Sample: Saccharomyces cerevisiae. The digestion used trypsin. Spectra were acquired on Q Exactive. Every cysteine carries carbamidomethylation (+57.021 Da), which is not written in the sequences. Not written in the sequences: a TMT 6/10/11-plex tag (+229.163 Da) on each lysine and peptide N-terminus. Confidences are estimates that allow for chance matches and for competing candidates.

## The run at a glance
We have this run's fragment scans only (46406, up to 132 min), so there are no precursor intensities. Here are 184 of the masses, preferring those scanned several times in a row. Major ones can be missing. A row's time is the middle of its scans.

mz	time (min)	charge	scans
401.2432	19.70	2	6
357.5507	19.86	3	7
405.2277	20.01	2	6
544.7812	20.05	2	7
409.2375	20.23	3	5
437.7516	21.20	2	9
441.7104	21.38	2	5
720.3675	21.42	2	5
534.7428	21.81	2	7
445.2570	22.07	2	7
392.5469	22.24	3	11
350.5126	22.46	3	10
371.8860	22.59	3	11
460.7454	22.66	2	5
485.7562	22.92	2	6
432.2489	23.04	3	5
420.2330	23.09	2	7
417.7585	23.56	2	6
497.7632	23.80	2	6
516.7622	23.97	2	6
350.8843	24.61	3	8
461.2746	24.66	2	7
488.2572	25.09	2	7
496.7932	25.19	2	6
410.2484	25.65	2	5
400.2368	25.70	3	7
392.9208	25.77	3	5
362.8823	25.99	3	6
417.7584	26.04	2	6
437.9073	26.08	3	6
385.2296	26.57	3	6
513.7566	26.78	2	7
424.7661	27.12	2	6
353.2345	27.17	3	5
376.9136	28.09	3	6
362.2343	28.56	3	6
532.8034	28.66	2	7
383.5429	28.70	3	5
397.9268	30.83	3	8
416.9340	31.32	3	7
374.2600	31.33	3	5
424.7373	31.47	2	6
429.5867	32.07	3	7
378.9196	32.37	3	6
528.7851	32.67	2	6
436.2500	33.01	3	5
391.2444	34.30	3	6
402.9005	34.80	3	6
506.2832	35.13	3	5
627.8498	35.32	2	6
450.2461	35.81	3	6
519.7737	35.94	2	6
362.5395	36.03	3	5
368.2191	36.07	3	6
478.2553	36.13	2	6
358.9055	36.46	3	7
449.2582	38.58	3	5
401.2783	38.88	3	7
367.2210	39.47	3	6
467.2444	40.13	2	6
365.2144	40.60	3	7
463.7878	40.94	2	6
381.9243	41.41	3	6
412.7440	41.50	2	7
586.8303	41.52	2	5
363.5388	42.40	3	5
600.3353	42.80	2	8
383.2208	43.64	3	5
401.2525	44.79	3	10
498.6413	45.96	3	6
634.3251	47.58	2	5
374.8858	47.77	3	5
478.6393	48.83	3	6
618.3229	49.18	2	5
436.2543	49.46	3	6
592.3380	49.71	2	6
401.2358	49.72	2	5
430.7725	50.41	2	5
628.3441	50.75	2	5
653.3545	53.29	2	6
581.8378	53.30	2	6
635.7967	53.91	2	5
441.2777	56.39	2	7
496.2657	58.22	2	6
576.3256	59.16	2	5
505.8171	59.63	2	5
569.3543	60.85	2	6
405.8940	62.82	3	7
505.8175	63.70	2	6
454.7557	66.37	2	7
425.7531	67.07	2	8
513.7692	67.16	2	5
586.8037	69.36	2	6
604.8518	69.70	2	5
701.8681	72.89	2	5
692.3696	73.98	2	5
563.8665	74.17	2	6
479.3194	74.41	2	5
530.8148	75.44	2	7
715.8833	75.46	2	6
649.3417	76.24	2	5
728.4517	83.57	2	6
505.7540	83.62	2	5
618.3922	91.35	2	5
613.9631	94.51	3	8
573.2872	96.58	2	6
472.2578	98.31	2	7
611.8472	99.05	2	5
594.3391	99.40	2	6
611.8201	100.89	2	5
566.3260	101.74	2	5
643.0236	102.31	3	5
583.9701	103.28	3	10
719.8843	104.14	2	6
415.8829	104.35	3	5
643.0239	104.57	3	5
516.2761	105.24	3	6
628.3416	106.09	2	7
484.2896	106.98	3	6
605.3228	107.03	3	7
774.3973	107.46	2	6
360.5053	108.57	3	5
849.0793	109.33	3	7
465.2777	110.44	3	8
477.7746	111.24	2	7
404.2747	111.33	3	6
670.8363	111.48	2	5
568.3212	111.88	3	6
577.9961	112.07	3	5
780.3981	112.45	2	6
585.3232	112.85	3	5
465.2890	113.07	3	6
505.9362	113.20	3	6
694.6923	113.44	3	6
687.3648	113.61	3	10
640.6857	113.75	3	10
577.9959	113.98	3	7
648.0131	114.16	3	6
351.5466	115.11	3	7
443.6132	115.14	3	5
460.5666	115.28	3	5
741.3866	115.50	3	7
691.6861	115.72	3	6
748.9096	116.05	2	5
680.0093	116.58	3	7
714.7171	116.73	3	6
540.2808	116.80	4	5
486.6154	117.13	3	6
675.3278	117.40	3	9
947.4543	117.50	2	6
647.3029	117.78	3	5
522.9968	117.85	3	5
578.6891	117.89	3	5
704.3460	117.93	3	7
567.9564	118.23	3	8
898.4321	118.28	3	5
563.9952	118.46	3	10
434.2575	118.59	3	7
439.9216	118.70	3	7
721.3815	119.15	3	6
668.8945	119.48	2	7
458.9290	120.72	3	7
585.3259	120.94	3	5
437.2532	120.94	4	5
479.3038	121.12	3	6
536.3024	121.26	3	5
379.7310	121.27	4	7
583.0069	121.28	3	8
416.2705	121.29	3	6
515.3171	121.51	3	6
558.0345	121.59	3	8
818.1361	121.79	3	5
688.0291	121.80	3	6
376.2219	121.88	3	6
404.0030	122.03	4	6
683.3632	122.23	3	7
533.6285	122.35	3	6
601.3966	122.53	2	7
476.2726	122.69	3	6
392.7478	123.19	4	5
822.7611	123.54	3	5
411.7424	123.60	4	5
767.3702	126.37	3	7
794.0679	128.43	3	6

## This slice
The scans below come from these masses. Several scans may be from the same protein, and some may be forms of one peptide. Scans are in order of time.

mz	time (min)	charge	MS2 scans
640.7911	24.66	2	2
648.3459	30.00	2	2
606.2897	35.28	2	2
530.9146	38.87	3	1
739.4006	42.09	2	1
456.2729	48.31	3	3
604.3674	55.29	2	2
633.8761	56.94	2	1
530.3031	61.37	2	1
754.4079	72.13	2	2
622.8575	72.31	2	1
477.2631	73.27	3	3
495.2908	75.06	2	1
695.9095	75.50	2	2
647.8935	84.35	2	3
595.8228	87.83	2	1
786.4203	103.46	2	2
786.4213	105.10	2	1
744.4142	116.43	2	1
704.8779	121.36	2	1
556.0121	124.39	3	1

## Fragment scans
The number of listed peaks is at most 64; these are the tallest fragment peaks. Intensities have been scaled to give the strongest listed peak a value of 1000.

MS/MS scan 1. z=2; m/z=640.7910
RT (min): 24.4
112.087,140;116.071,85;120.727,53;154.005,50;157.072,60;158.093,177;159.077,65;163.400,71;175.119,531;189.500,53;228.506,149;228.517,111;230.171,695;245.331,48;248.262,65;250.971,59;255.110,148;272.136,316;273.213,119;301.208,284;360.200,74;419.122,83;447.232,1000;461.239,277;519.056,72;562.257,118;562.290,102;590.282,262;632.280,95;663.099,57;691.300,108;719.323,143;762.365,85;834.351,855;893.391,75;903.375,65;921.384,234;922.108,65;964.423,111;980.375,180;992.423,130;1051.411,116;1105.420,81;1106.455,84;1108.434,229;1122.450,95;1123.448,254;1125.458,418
Interpreted peaks:
* 447.232 = y4
* 834.351 = b5
* 230.171 = intact tag
* 175.119 = y1
* 272.136 = y2-NH3
* 301.208 = b1
* 461.239 = b2
* 590.282 = b3
* 921.384 = b6
* 980.375 = y8
* 158.093 = y1-NH3
* 719.323 = b4
* 112.087 = immonium R-NH3
* 992.423 = b7
* 273.213 = a1
* 562.257 = y5
* 964.423 = a7
* 691.300 = y6
* 562.290 = a3
* 632.280 = prec-NH3^2
* 1106.455 = b8
* 419.122 = internal-CEE
* 893.391 = a6
* 360.200 = y3
* 159.077 = internal-SA
* 903.375 = b6-H2O
Best candidate: ACEEDSANR (99%)
Source protein: rDNA transcriptional regulator POL5 (POL5, P39985)

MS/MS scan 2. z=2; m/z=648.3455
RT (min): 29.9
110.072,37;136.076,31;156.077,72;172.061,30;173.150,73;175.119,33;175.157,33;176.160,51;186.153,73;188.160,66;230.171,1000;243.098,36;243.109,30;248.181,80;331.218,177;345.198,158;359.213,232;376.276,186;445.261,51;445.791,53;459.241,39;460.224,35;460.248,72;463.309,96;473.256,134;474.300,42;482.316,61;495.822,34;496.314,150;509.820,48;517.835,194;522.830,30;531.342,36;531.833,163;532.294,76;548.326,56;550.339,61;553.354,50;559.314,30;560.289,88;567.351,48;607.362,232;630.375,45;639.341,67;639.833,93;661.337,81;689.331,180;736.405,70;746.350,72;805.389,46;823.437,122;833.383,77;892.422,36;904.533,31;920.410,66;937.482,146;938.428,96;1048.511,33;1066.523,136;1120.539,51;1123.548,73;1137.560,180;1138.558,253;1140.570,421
Interpreted peaks:
* 230.171 = intact tag
* 359.213 = b1
* 607.362 = y4
* 376.276 = y1
* 689.331 = b4
* 331.218 = a1
* 937.482 = y7
* 473.256 = b2
* 823.437 = y6
* 463.309 = y2
* 639.833 = prec-NH3^2
* 560.289 = b3
* 661.337 = a4
* 833.383 = b6
* 532.294 = a3
* 746.350 = b5
* 736.405 = y5
* 639.341 = prec-H2O^2
* 920.410 = b7
* 550.339 = y3
* 445.261 = a2
* 805.389 = a6
* 892.422 = a7
Best candidate: ENSEGSSK (99%)
Source protein: ATP-dependent RNA helicase MAK5 (MAK5, P38112)

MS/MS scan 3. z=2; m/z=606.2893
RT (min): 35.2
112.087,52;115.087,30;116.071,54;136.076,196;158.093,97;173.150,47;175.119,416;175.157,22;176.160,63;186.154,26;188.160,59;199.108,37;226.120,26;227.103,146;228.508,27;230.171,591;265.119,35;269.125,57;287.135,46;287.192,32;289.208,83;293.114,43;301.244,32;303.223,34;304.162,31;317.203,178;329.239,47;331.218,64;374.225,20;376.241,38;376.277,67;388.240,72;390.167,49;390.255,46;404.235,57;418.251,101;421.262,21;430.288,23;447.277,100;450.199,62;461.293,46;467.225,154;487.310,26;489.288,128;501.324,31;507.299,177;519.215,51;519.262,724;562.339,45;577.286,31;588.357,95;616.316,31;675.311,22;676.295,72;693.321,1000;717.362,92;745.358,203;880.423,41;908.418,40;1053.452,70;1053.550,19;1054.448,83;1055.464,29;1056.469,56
Interpreted peaks:
* 693.321 = y5
* 519.262 = b3
* 230.171 = intact tag
* 175.119 = y1
* 745.358 = b5
* 136.076 = immonium Y
* 317.203 = b1
* 467.225 = y3
* 227.103 = internal-PE
* 158.093 = y1-NH3
* 717.362 = a5
* 289.208 = a1
* 676.295 = y5-NH3
* 450.199 = y3-NH3
* 404.235 = b2
* 112.087 = immonium R-NH3
* 390.167 = internal-PEY
* 287.135 = y2-NH3
* 293.114 = internal-EY
* 880.423 = a6
* 908.418 = b6
* 376.241 = a2
* 199.108 = internal-PE-CO
* 265.119 = internal-EY-CO
* 304.162 = y2
* 616.316 = b4
* 675.311 = y5-H2O
Best candidate: SSDPEYER (99%)
Source protein: Trehalose synthase complex regulatory subunit TPS3 (TPS3, P38426)

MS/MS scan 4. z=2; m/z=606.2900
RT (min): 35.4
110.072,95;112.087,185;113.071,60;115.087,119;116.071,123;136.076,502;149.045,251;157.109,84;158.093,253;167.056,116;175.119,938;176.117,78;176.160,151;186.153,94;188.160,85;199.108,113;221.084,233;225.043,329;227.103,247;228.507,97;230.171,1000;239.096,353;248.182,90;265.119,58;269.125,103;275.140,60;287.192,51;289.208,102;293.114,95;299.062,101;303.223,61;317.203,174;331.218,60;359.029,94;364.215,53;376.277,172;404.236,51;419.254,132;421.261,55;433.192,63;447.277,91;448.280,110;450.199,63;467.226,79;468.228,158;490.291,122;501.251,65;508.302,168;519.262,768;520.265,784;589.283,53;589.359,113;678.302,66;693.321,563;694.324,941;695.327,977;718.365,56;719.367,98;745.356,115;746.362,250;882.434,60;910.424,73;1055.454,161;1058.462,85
The same precursor as scan 3 and at about the same time. Recurring here: that scan's b1, b2, b3, b5, y1, y3 and y5.
Interpreted peaks:
* 230.171 = intact tag
* 175.119 = y1
* 519.262 = b3
* 693.321 = y5
* 136.076 = immonium Y
* 158.093 = y1-NH3
* 112.087 = immonium R-NH3
* 317.203 = b1
* 745.356 = b5
* 289.208 = a1
* 157.109 = y1-H2O
* 467.226 = y3
* 501.251 = b3-H2O
* 450.199 = y3-NH3
* 404.236 = b2
Best candidate: SSDPEYER (95%)
Source protein: Trehalose synthase complex regulatory subunit TPS3 (TPS3, P38426)

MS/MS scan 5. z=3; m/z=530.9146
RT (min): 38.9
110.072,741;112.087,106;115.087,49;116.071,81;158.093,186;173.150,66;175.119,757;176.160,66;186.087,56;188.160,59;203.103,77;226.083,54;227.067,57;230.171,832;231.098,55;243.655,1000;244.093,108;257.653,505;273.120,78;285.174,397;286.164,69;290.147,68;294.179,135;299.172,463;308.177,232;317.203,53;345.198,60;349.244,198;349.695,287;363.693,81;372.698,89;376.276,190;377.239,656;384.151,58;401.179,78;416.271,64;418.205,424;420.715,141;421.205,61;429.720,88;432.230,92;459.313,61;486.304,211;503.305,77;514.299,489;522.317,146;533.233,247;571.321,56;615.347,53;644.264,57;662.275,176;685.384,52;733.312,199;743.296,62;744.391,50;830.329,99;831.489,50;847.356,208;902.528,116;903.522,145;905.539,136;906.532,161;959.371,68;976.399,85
Interpreted peaks:
* 230.171 = intact tag
* 175.119 = y1
* 110.072 = immonium H
* 377.239 = b1
* 257.653 = b2^2
* 514.299 = b2
* 299.172 = b3-H2O^2
* 418.205 = y3
* 533.233 = y4
* 308.177 = b3^2
* 486.304 = a2
* 847.356 = y7
* 733.312 = y6
* 349.244 = a1
* 158.093 = y1-NH3
* 662.275 = y5
* 420.715 = b5-H2O^2
* 244.093 = internal-EN
* 112.087 = immonium R-NH3
* 830.329 = y7-NH3
* 372.698 = b4^2
* 429.720 = b5^2
* 976.399 = y8
* 363.693 = b4-H2O^2
* 401.179 = y3-NH3
* 273.120 = y2-NH3
* 203.103 = internal-TE-CO
* 959.371 = y8-NH3
* 290.147 = y2
* 421.205 = b5-NH3^2
* 644.264 = y5-H2O
* 186.087 = internal-NA
* 231.098 = internal-TE
* 226.083 = internal-EN-H2O
* 615.347 = b3
* 744.391 = b4
Best candidate: FHTENAEDQDR (99%)
Source protein: a variant or close relative of Trehalose synthase complex regulatory subunit TPS3 (TPS3, P38426)

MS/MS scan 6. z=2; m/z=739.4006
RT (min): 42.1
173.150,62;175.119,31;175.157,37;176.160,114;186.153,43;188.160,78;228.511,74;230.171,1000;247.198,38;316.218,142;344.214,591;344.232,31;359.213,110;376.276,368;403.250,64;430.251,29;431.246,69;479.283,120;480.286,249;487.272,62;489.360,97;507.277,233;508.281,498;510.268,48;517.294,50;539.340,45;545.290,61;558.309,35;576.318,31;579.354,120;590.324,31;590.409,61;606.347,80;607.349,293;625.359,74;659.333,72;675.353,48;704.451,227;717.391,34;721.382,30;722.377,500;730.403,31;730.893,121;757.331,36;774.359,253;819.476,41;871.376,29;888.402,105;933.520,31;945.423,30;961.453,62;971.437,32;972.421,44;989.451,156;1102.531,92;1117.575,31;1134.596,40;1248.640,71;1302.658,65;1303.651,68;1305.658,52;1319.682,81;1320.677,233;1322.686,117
Interpreted peaks:
* 230.171 = intact tag
* 344.214 = b1
* 376.276 = y1
* 774.359 = b5
* 704.451 = y4
* 989.451 = b7
* 316.218 = a1
* 730.893 = prec-NH3^2
* 888.402 = b6
* 489.360 = y2
* 1102.531 = b8
* 659.333 = b4
* 431.246 = b2
* 403.250 = a2
* 961.453 = a7
* 590.409 = y3
* 545.290 = b3
* 517.294 = a3
* 972.421 = b7-NH3
* 819.476 = y5
* 1134.596 = y8
* 757.331 = b5-NH3
* 971.437 = b7-H2O
* 1117.575 = y8-NH3
* 933.520 = y6
* 730.403 = prec-H2O^2
* 871.376 = b6-NH3
Best candidate: NSNNDNTIK (99%)
Source protein: Cystathionine beta-synthase (CYS4, P32582)

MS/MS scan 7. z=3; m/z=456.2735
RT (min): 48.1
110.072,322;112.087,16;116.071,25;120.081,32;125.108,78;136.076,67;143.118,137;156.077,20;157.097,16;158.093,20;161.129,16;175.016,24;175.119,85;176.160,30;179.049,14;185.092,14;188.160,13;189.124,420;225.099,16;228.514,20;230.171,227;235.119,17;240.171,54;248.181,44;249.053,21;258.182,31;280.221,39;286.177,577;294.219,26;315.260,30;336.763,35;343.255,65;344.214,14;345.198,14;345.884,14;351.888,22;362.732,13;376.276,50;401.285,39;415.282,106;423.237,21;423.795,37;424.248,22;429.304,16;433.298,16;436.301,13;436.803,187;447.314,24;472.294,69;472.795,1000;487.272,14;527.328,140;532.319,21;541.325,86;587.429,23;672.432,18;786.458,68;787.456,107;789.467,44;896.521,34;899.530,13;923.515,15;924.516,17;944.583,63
Interpreted peaks: no assignments
Best candidate: no peptide assigned

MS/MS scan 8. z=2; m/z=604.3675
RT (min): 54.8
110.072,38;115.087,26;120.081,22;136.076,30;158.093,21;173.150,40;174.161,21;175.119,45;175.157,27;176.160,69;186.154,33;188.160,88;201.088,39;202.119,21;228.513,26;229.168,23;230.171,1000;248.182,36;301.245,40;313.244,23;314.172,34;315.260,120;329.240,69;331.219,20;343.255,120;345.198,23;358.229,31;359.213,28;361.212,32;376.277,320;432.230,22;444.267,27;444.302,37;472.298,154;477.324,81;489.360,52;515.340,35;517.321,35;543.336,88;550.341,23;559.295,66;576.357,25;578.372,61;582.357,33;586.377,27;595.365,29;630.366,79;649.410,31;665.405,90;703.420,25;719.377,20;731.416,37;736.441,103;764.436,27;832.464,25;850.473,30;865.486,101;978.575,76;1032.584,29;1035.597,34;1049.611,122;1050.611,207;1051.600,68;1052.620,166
Interpreted peaks:
* 230.171 = intact tag
* 376.277 = y1
* 472.298 = b2
* 315.260 = a1
* 343.255 = b1
* 736.441 = y5
* 865.486 = y6
* 665.405 = y4
* 543.336 = b3
* 477.324 = y2
* 630.366 = b4
* 578.372 = y3
* 444.302 = a2
* 731.416 = b5
* 515.340 = a3
* 595.365 = prec-H2O^2
* 703.420 = a5
* 832.464 = b6
Best candidate: LEASTTK (98%)
Source protein: Cystathionine beta-synthase (CYS4, P32582)

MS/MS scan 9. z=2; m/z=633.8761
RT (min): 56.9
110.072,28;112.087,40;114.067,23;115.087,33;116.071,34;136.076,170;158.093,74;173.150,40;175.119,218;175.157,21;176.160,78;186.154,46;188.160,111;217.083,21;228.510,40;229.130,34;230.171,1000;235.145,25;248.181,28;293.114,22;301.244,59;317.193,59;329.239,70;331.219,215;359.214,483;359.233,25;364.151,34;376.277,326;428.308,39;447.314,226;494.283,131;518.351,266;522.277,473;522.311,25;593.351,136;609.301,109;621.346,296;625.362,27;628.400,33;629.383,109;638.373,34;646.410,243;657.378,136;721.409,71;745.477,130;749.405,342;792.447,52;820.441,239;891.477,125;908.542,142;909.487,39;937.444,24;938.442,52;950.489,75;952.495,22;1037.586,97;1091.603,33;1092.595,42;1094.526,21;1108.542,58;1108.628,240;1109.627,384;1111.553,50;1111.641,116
Interpreted peaks:
* 230.171 = intact tag
* 359.214 = b1
* 522.277 = b2
* 749.405 = b4
* 376.277 = y1
* 621.346 = b3
* 518.351 = y3
* 646.410 = y4
* 820.441 = b5
* 447.314 = y2
* 331.219 = a1
* 136.076 = immonium Y
* 908.542 = y6
* 593.351 = a3
* 494.283 = a2
* 745.477 = y5
* 891.477 = b6
* 629.383 = y4-NH3
* 721.409 = a4
* 792.447 = a5
* 628.400 = y4-H2O
* 625.362 = prec-NH3^2
Best candidate: EYVQAAK (99%)
Source protein: NADPH dehydrogenase 2 (OYE2, Q03558)

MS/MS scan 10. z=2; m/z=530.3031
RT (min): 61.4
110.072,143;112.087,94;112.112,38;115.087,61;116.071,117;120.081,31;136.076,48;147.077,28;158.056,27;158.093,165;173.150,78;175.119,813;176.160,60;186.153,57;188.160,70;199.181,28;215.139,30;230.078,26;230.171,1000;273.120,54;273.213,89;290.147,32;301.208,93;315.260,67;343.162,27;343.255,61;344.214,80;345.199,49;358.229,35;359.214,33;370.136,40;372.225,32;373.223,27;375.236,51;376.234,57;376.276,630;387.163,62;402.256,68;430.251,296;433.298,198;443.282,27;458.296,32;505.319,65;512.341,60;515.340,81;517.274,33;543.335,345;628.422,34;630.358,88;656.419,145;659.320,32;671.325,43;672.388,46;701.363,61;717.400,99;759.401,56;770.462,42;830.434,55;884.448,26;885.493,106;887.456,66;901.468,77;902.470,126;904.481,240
Interpreted peaks:
* 230.171 = intact tag
* 175.119 = y1
* 543.335 = b3
* 430.251 = b2
* 158.093 = y1-NH3
* 656.419 = b4
* 885.493 = b6
* 112.087 = immonium R-NH3
* 301.208 = b1
* 273.213 = a1
* 630.358 = y5
* 515.340 = a3
* 402.256 = a2
* 387.163 = y3-NH3
* 759.401 = y6
* 273.120 = y2-NH3
* 770.462 = b5
* 628.422 = a4
* 517.274 = y4
* 290.147 = y2
* 343.162 = internal-LND
Best candidate: AELLNDR (80%); or none of these (20%)
Source protein: DNA-directed RNA polymerase II subunit RPB11 (RPB11, P38902), if the peptide is right

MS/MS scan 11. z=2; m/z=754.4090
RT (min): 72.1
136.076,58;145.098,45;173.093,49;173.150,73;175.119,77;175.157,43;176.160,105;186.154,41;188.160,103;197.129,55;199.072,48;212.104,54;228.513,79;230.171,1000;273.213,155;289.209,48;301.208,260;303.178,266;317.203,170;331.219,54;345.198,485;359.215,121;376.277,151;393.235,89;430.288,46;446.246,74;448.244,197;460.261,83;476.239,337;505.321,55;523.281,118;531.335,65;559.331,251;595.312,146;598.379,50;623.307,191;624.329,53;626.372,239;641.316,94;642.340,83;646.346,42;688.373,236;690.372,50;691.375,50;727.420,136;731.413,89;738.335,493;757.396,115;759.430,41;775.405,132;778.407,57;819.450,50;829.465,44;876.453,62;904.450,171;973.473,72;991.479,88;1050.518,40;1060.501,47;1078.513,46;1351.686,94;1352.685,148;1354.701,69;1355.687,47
Interpreted peaks:
* 230.171 = intact tag
* 559.331 = b3
* 317.203 = b1
* 376.277 = y1
* 731.413 = y4
* 531.335 = a3
* 505.321 = y2
* 690.372 = b4
* 289.209 = a1
* 430.288 = b2
Best candidate: SLEMSPEEK (90%)
Source protein: Trehalose synthase complex regulatory subunit TPS3 (TPS3, P38426)

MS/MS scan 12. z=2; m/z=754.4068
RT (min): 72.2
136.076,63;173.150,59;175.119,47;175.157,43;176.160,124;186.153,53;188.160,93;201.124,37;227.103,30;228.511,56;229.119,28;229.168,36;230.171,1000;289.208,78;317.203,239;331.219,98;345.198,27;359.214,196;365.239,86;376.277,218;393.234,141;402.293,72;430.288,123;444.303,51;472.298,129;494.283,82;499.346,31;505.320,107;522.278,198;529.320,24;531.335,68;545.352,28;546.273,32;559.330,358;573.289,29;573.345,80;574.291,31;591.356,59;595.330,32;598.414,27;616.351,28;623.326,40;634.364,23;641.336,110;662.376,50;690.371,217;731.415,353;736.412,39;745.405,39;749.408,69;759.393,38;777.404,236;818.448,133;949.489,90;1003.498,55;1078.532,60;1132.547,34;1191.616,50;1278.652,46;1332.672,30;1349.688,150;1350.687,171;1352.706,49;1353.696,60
Same precursor as scan 11 and at about the same time. Recurring here: that scan's b1, b2, b3, b4, y1, y2 and y4.
Interpreted peaks:
* 230.171 = intact tag
* 559.330 = b3
* 731.415 = y4
* 317.203 = b1
* 777.404 = b5
* 376.277 = y1
* 690.371 = b4
* 818.448 = y5
* 430.288 = b2
* 505.320 = y2
* 949.489 = y6
* 289.208 = a1
* 402.293 = a2
* 749.408 = a5
* 531.335 = a3
* 1078.532 = y7
* 1003.498 = b7
* 662.376 = a4
* 1191.616 = y8
* 745.405 = prec-H2O^2
* 759.393 = b5-H2O
* 1132.547 = b8
* 227.103 = internal-PE
* 616.351 = y3-H2O
* 634.364 = y3
Best candidate: SLEMSPEEK (99%)
Source protein: Trehalose synthase complex regulatory subunit TPS3 (TPS3, P38426)

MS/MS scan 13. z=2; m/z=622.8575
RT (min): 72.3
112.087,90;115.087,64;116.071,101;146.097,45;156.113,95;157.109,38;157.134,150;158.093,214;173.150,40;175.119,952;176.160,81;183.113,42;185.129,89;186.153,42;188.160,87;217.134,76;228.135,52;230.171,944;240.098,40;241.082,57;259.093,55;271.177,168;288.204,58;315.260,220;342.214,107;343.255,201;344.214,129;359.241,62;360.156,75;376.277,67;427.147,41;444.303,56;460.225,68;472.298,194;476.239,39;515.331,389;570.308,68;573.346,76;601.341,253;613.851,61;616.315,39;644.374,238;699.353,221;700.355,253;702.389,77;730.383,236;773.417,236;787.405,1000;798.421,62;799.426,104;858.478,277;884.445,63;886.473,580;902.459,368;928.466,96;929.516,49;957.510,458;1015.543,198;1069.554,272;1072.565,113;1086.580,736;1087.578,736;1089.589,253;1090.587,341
Interpreted peaks:
* 787.405 = b5
* 175.119 = y1
* 230.171 = intact tag
* 886.473 = b6
* 957.510 = b7
* 515.331 = y5
* 902.459 = y8
* 858.478 = a6
* 601.341 = b3
* 644.374 = y6
* 730.383 = b4
* 773.417 = y7
* 315.260 = a1
* 158.093 = y1-NH3
* 343.255 = b1
* 472.298 = b2
* 271.177 = y2-NH3
* 157.134 = internal-AL-CO
* 342.214 = y3-NH3
* 112.087 = immonium R-NH3
* 185.129 = internal-AL
* 702.389 = a4
* 573.346 = a3
* 884.445 = y8-H2O
* 359.241 = y3
* 613.851 = prec-H2O^2
* 288.204 = y2
* 241.082 = internal-EE-H2O
* 444.303 = a2
* 259.093 = internal-EE
* 228.135 = internal-GVA
* 929.516 = a7
* 157.109 = y1-H2O
Best candidate: IEEEGVALR (99%)
Source protein: Peroxiredoxin TSA1 (TSA1, P34760)

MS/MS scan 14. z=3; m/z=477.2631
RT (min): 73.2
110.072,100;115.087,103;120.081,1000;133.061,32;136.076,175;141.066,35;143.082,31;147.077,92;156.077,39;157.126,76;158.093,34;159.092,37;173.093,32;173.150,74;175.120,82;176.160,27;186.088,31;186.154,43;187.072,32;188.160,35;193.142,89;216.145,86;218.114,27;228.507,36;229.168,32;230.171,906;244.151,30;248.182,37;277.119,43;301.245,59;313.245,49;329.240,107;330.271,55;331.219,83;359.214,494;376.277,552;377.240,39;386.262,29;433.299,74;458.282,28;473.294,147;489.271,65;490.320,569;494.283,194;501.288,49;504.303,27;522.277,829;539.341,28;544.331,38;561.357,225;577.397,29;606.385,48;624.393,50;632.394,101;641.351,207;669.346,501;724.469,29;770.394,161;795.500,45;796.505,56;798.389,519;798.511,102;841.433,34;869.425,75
Interpreted peaks:
* 120.081 = immonium F
* 230.171 = intact tag
* 522.277 = b2
* 490.320 = y2
* 376.277 = y1
* 798.389 = b4
* 669.346 = b3
* 359.214 = b1
* 561.357 = y3
* 641.351 = a3
* 494.283 = a2
* 136.076 = immonium Y
* 770.394 = a4
* 473.294 = y2-NH3
* 115.087 = internal-AA-CO
* 632.394 = y4
* 331.219 = a1
* 869.425 = b5
* 277.119 = internal-FE
* 544.331 = y3-NH3
* 841.433 = a5
* 158.093 = internal-AN-CO
* 143.082 = internal-AA
* 186.088 = internal-AN
Best candidate: EYFEAANK (95%)
Source protein: Peroxiredoxin TSA1 (TSA1, P34760)

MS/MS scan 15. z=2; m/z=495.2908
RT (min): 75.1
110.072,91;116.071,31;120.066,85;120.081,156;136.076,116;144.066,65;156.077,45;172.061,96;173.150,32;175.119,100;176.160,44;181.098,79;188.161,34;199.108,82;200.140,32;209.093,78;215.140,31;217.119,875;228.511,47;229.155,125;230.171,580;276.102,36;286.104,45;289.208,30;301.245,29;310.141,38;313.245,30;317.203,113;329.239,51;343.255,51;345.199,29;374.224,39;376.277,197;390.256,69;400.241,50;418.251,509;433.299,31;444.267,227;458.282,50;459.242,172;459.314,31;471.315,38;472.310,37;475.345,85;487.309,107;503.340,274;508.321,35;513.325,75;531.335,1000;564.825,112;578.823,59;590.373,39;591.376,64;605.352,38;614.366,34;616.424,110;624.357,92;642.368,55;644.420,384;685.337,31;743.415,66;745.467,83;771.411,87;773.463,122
Interpreted peaks:
* 531.335 = b3
* 217.119 = y2
* 230.171 = intact tag
* 418.251 = b2
* 644.420 = b4
* 503.340 = a3
* 459.242 = y4
* 773.463 = b5
* 317.203 = b1
* 616.424 = a4
* 120.066 = y1
* 745.467 = a5
* 199.108 = y2-H2O
* 513.325 = b3-H2O
* 390.256 = a2
* 400.241 = b2-H2O
* 215.140 = internal-TL
* 289.208 = a1
Best candidate: STLIEPT (98%)
Source protein: Cystathionine beta-synthase (CYS4, P32582)

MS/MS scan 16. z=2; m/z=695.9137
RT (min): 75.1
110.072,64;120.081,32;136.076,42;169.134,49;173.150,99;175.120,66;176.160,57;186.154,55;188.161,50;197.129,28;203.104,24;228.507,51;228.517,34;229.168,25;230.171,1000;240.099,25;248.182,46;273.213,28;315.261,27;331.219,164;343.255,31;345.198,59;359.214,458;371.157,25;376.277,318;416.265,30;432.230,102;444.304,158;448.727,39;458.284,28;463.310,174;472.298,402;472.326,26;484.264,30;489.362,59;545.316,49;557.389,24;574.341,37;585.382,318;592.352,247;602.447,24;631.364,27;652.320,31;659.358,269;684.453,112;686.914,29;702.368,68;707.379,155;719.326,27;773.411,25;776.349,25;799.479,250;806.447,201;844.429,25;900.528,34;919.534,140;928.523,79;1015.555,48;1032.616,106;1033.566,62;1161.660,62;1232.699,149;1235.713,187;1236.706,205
Interpreted peaks:
* 230.171 = intact tag
* 359.214 = b1
* 472.298 = b2
* 376.277 = y1
* 585.382 = b3
* 799.479 = b5
* 592.352 = y3
* 806.447 = y5
* 463.310 = y2
* 331.219 = a1
* 444.304 = a2
* 707.379 = y4
* 919.534 = y6
* 684.453 = b4
* 1032.616 = y7
* 928.523 = b6
* 1015.555 = b7
* 574.341 = y3-H2O
* 900.528 = a6
* 686.914 = prec-H2O^2
* 557.389 = a3
Best candidate: EIIVDESK (99%)
Source protein: ATP-dependent RNA helicase MAK5 (MAK5, P38112)

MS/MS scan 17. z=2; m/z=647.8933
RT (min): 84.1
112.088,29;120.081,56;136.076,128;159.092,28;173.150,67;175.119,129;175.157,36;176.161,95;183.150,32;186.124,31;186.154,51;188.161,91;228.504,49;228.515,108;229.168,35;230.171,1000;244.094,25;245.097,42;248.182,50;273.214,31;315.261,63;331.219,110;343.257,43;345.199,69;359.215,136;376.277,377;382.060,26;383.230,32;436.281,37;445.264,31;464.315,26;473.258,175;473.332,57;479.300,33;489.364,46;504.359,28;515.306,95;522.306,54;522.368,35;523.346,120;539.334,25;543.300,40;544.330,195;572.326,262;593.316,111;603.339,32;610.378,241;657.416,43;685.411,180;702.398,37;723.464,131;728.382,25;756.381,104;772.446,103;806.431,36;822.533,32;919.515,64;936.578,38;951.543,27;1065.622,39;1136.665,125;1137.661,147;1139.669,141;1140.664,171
Interpreted peaks:
* 230.171 = intact tag
* 376.277 = y1
* 572.326 = b3
* 610.378 = y3
* 544.330 = a3
* 685.411 = b4
* 473.258 = b2
* 359.215 = b1
* 723.464 = y4
* 523.346 = y2
* 331.219 = a1
* 772.446 = b5
* 919.515 = b6
* 120.081 = immonium F
* 657.416 = a4
* 936.578 = y6
* 822.533 = y5
* 445.264 = a2
Best candidate: ENVISFK (99%)
Source protein: rDNA transcriptional regulator POL5 (POL5, P39985)

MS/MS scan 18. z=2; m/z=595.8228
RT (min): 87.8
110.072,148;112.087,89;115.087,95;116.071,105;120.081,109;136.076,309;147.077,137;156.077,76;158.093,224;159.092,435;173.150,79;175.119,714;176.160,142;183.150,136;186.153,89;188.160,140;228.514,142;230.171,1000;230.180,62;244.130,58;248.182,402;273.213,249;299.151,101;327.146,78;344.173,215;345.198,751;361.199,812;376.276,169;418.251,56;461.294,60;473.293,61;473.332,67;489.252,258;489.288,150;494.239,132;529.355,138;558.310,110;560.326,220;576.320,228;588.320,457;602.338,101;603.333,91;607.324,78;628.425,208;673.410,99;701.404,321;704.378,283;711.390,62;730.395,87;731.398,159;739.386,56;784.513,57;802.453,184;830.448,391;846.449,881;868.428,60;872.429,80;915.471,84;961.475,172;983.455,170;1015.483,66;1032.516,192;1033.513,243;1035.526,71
Interpreted peaks:
* 230.171 = intact tag
* 846.449 = y7
* 361.199 = y2
* 345.198 = b1
* 175.119 = y1
* 588.320 = b4
* 159.092 = immonium W
* 830.448 = b6
* 701.404 = b5
* 489.252 = b3
* 158.093 = y1-NH3
* 560.326 = a4
* 344.173 = y2-NH3
* 802.453 = a6
* 673.410 = a5
* 603.333 = y4
* 112.087 = immonium R-NH3
* 244.130 = internal-GSV
Best candidate: N[+0.9840]GSVLEWR (99%)
Source protein: Trehalose synthase complex regulatory subunit TPS3 (TPS3, P38426)

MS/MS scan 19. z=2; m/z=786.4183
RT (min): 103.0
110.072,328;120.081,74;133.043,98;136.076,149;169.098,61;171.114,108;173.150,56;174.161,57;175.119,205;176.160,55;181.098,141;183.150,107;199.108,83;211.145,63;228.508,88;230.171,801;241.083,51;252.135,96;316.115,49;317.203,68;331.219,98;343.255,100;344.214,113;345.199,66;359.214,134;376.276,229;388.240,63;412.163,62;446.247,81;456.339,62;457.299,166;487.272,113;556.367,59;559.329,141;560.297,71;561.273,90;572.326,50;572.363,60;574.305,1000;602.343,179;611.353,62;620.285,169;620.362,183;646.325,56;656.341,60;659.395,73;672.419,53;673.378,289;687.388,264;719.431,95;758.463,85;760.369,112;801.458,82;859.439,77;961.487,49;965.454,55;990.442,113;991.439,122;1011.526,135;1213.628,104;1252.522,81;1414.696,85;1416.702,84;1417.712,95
Interpreted peaks:
* 230.171 = intact tag
* 175.119 = y1
* 559.329 = b3
* 359.214 = b1
* 1213.628 = y10
* 133.043 = immonium C(cam)
* 331.219 = a1
* 801.458 = b5
* 446.247 = b2
* 611.353 = y5
* 672.419 = b4
* 961.487 = b6
Best candidate: ESLIECPPLER (90%)
Source protein: ATP-dependent RNA helicase MAK5 (MAK5, P38112)

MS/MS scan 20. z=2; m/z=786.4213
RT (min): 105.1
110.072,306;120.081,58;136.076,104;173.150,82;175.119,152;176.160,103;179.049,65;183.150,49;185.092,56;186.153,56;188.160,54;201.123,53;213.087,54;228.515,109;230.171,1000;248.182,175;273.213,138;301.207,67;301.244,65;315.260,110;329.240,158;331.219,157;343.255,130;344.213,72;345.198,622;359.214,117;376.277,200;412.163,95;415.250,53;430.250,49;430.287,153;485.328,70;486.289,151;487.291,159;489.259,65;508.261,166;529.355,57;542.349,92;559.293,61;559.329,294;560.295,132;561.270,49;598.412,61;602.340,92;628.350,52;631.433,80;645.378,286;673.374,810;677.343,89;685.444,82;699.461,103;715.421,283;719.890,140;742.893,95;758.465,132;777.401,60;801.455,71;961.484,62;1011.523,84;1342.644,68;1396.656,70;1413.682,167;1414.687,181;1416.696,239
Same precursor as scan 19, but 2 min later. Recurring here: scan 19's b1, b3, b5, b6 and y1.
Interpreted peaks:
* 230.171 = intact tag
* 559.329 = b3
* 331.219 = a1
* 175.119 = y1
* 359.214 = b1
* 801.455 = b5
* 961.484 = b6
Best candidate: ESLIECPPLER (90%)
Source protein: ATP-dependent RNA helicase MAK5 (MAK5, P38112)

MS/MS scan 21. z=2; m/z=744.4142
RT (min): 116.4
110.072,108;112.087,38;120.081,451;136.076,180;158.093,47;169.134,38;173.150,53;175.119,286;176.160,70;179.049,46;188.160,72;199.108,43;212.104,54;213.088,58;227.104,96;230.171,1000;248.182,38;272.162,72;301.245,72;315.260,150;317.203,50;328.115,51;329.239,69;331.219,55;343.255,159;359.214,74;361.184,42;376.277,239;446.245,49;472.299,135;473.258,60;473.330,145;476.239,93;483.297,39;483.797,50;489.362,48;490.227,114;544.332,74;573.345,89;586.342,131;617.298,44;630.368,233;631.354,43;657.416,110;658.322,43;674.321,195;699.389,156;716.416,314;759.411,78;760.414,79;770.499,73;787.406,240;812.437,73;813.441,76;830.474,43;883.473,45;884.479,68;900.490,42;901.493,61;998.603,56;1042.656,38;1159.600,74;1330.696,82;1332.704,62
Interpreted peaks:
* 230.171 = intact tag
* 175.119 = y1
* 490.227 = y4
* 657.416 = b4
* 544.332 = b3
* 1159.600 = y10
* 770.499 = b5
* 301.245 = a1
* 329.239 = b1
* 998.603 = b7
* 158.093 = y1-NH3
* 361.184 = y3
* 112.087 = immonium R-NH3
Best candidate: VNTLILDEADR (90%)
Source protein: ATP-dependent RNA helicase MAK5 (MAK5, P38112)

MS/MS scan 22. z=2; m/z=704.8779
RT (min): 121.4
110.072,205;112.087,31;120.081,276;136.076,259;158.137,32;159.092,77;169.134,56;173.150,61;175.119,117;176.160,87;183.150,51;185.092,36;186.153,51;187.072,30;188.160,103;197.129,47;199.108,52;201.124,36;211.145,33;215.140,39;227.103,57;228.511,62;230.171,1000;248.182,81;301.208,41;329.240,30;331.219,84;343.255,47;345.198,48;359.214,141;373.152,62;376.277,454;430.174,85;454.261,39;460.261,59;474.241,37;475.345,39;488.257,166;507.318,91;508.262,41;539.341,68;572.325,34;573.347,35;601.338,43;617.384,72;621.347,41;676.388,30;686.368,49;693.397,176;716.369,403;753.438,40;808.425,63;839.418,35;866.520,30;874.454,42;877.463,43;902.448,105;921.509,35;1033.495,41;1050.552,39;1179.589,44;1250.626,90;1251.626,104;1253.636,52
Interpreted peaks:
* 230.171 = intact tag
* 376.277 = y1
* 716.369 = b4
* 693.397 = y3
* 488.257 = b2
* 359.214 = b1
* 902.448 = b5
* 507.318 = y2
* 331.219 = a1
* 159.092 = immonium W
* 808.425 = y4
* 460.261 = a2
* 601.338 = b3
* 874.454 = a5
* 1033.495 = b6
* 1050.552 = y6
* 921.509 = y5
* 573.347 = a3
Best candidate: EELDWMK (99%)
Source protein: Trehalose synthase complex regulatory subunit TPS3 (TPS3, P38426)

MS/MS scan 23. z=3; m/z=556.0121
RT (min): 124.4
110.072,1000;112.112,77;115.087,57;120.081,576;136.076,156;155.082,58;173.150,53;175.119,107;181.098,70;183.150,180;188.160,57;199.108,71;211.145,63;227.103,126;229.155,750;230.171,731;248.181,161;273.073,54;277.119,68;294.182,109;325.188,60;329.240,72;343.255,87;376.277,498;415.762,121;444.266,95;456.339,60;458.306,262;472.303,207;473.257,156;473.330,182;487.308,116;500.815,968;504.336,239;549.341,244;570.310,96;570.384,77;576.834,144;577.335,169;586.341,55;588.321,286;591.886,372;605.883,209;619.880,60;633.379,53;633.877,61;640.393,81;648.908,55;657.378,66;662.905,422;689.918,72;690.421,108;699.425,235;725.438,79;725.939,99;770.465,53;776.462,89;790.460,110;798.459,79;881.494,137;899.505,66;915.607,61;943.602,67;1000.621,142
Interpreted peaks:
* 500.815 = b6^2
* 229.155 = y2
* 230.171 = intact tag
* 662.905 = b9^2
* 549.341 = b7^2
* 605.883 = b8^2
* 472.303 = b5^2
* 1000.621 = b6
* 415.762 = b4^2
* 943.602 = b5
* 211.145 = y2-H2O
* 915.607 = a5
* 325.188 = internal-PIN
Best candidate: KEGGLGPINIPL (99%)
Source protein: Peroxiredoxin TSA1 (TSA1, P34760)

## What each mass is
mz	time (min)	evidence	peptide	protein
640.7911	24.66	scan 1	ACEEDSANR	POL5
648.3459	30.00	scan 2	ENSEGSSK	MAK5
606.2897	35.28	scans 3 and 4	SSDPEYER	TPS3
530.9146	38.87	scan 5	FHTENAEDQDR	a variant or close relative of TPS3
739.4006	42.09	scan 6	NSNNDNTIK	CYS4
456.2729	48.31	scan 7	unknown	-
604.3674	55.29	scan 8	LEASTTK	CYS4
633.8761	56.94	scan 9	EYVQAAK	OYE2
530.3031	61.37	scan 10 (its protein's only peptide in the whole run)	AELLNDR (uncertain)	RPB11, if the peptide is right (rests on one peptide)
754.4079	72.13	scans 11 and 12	SLEMSPEEK	TPS3
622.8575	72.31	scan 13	IEEEGVALR	TSA1
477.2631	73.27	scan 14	EYFEAANK	TSA1
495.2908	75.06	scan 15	STLIEPT	CYS4
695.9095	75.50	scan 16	EIIVDESK	MAK5
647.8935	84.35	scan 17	ENVISFK	POL5
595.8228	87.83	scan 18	N[+0.9840]GSVLEWR	TPS3
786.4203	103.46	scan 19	ESLIECPPLER	MAK5
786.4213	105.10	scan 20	ESLIECPPLER	MAK5
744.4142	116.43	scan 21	VNTLILDEADR	MAK5
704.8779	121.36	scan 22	EELDWMK	TPS3
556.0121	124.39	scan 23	KEGGLGPINIPL	TSA1

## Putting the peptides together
- Scans 1 and 17: 2 peptides of rDNA transcriptional regulator POL5 (POL5, P39985). These scans cover residues 406-414 and 842-848 of its 1022 residues.
- Scans 2, 16, 19, 20 and 21: 4 peptides of ATP-dependent RNA helicase MAK5 (MAK5, P38112). These scans cover residues 18-25, 327-337, 363-370 and 441-451 of its 773 residues.
- Scans 3, 4, 5, 11, 12, 18 and 22: 5 peptides of Trehalose synthase complex regulatory subunit TPS3 (TPS3, P38426) or of its close relatives.
- Scans 6, 8 and 15: 3 peptides of Cystathionine beta-synthase (CYS4, P32582). These scans cover residues 75-81, 353-359 and 427-435 of its 507 residues.
- Scans 13, 14 and 23: 3 peptides of Peroxiredoxin TSA1 (TSA1, P34760). These scans cover residues 89-100, 116-124 and 189-196 of its 196 residues.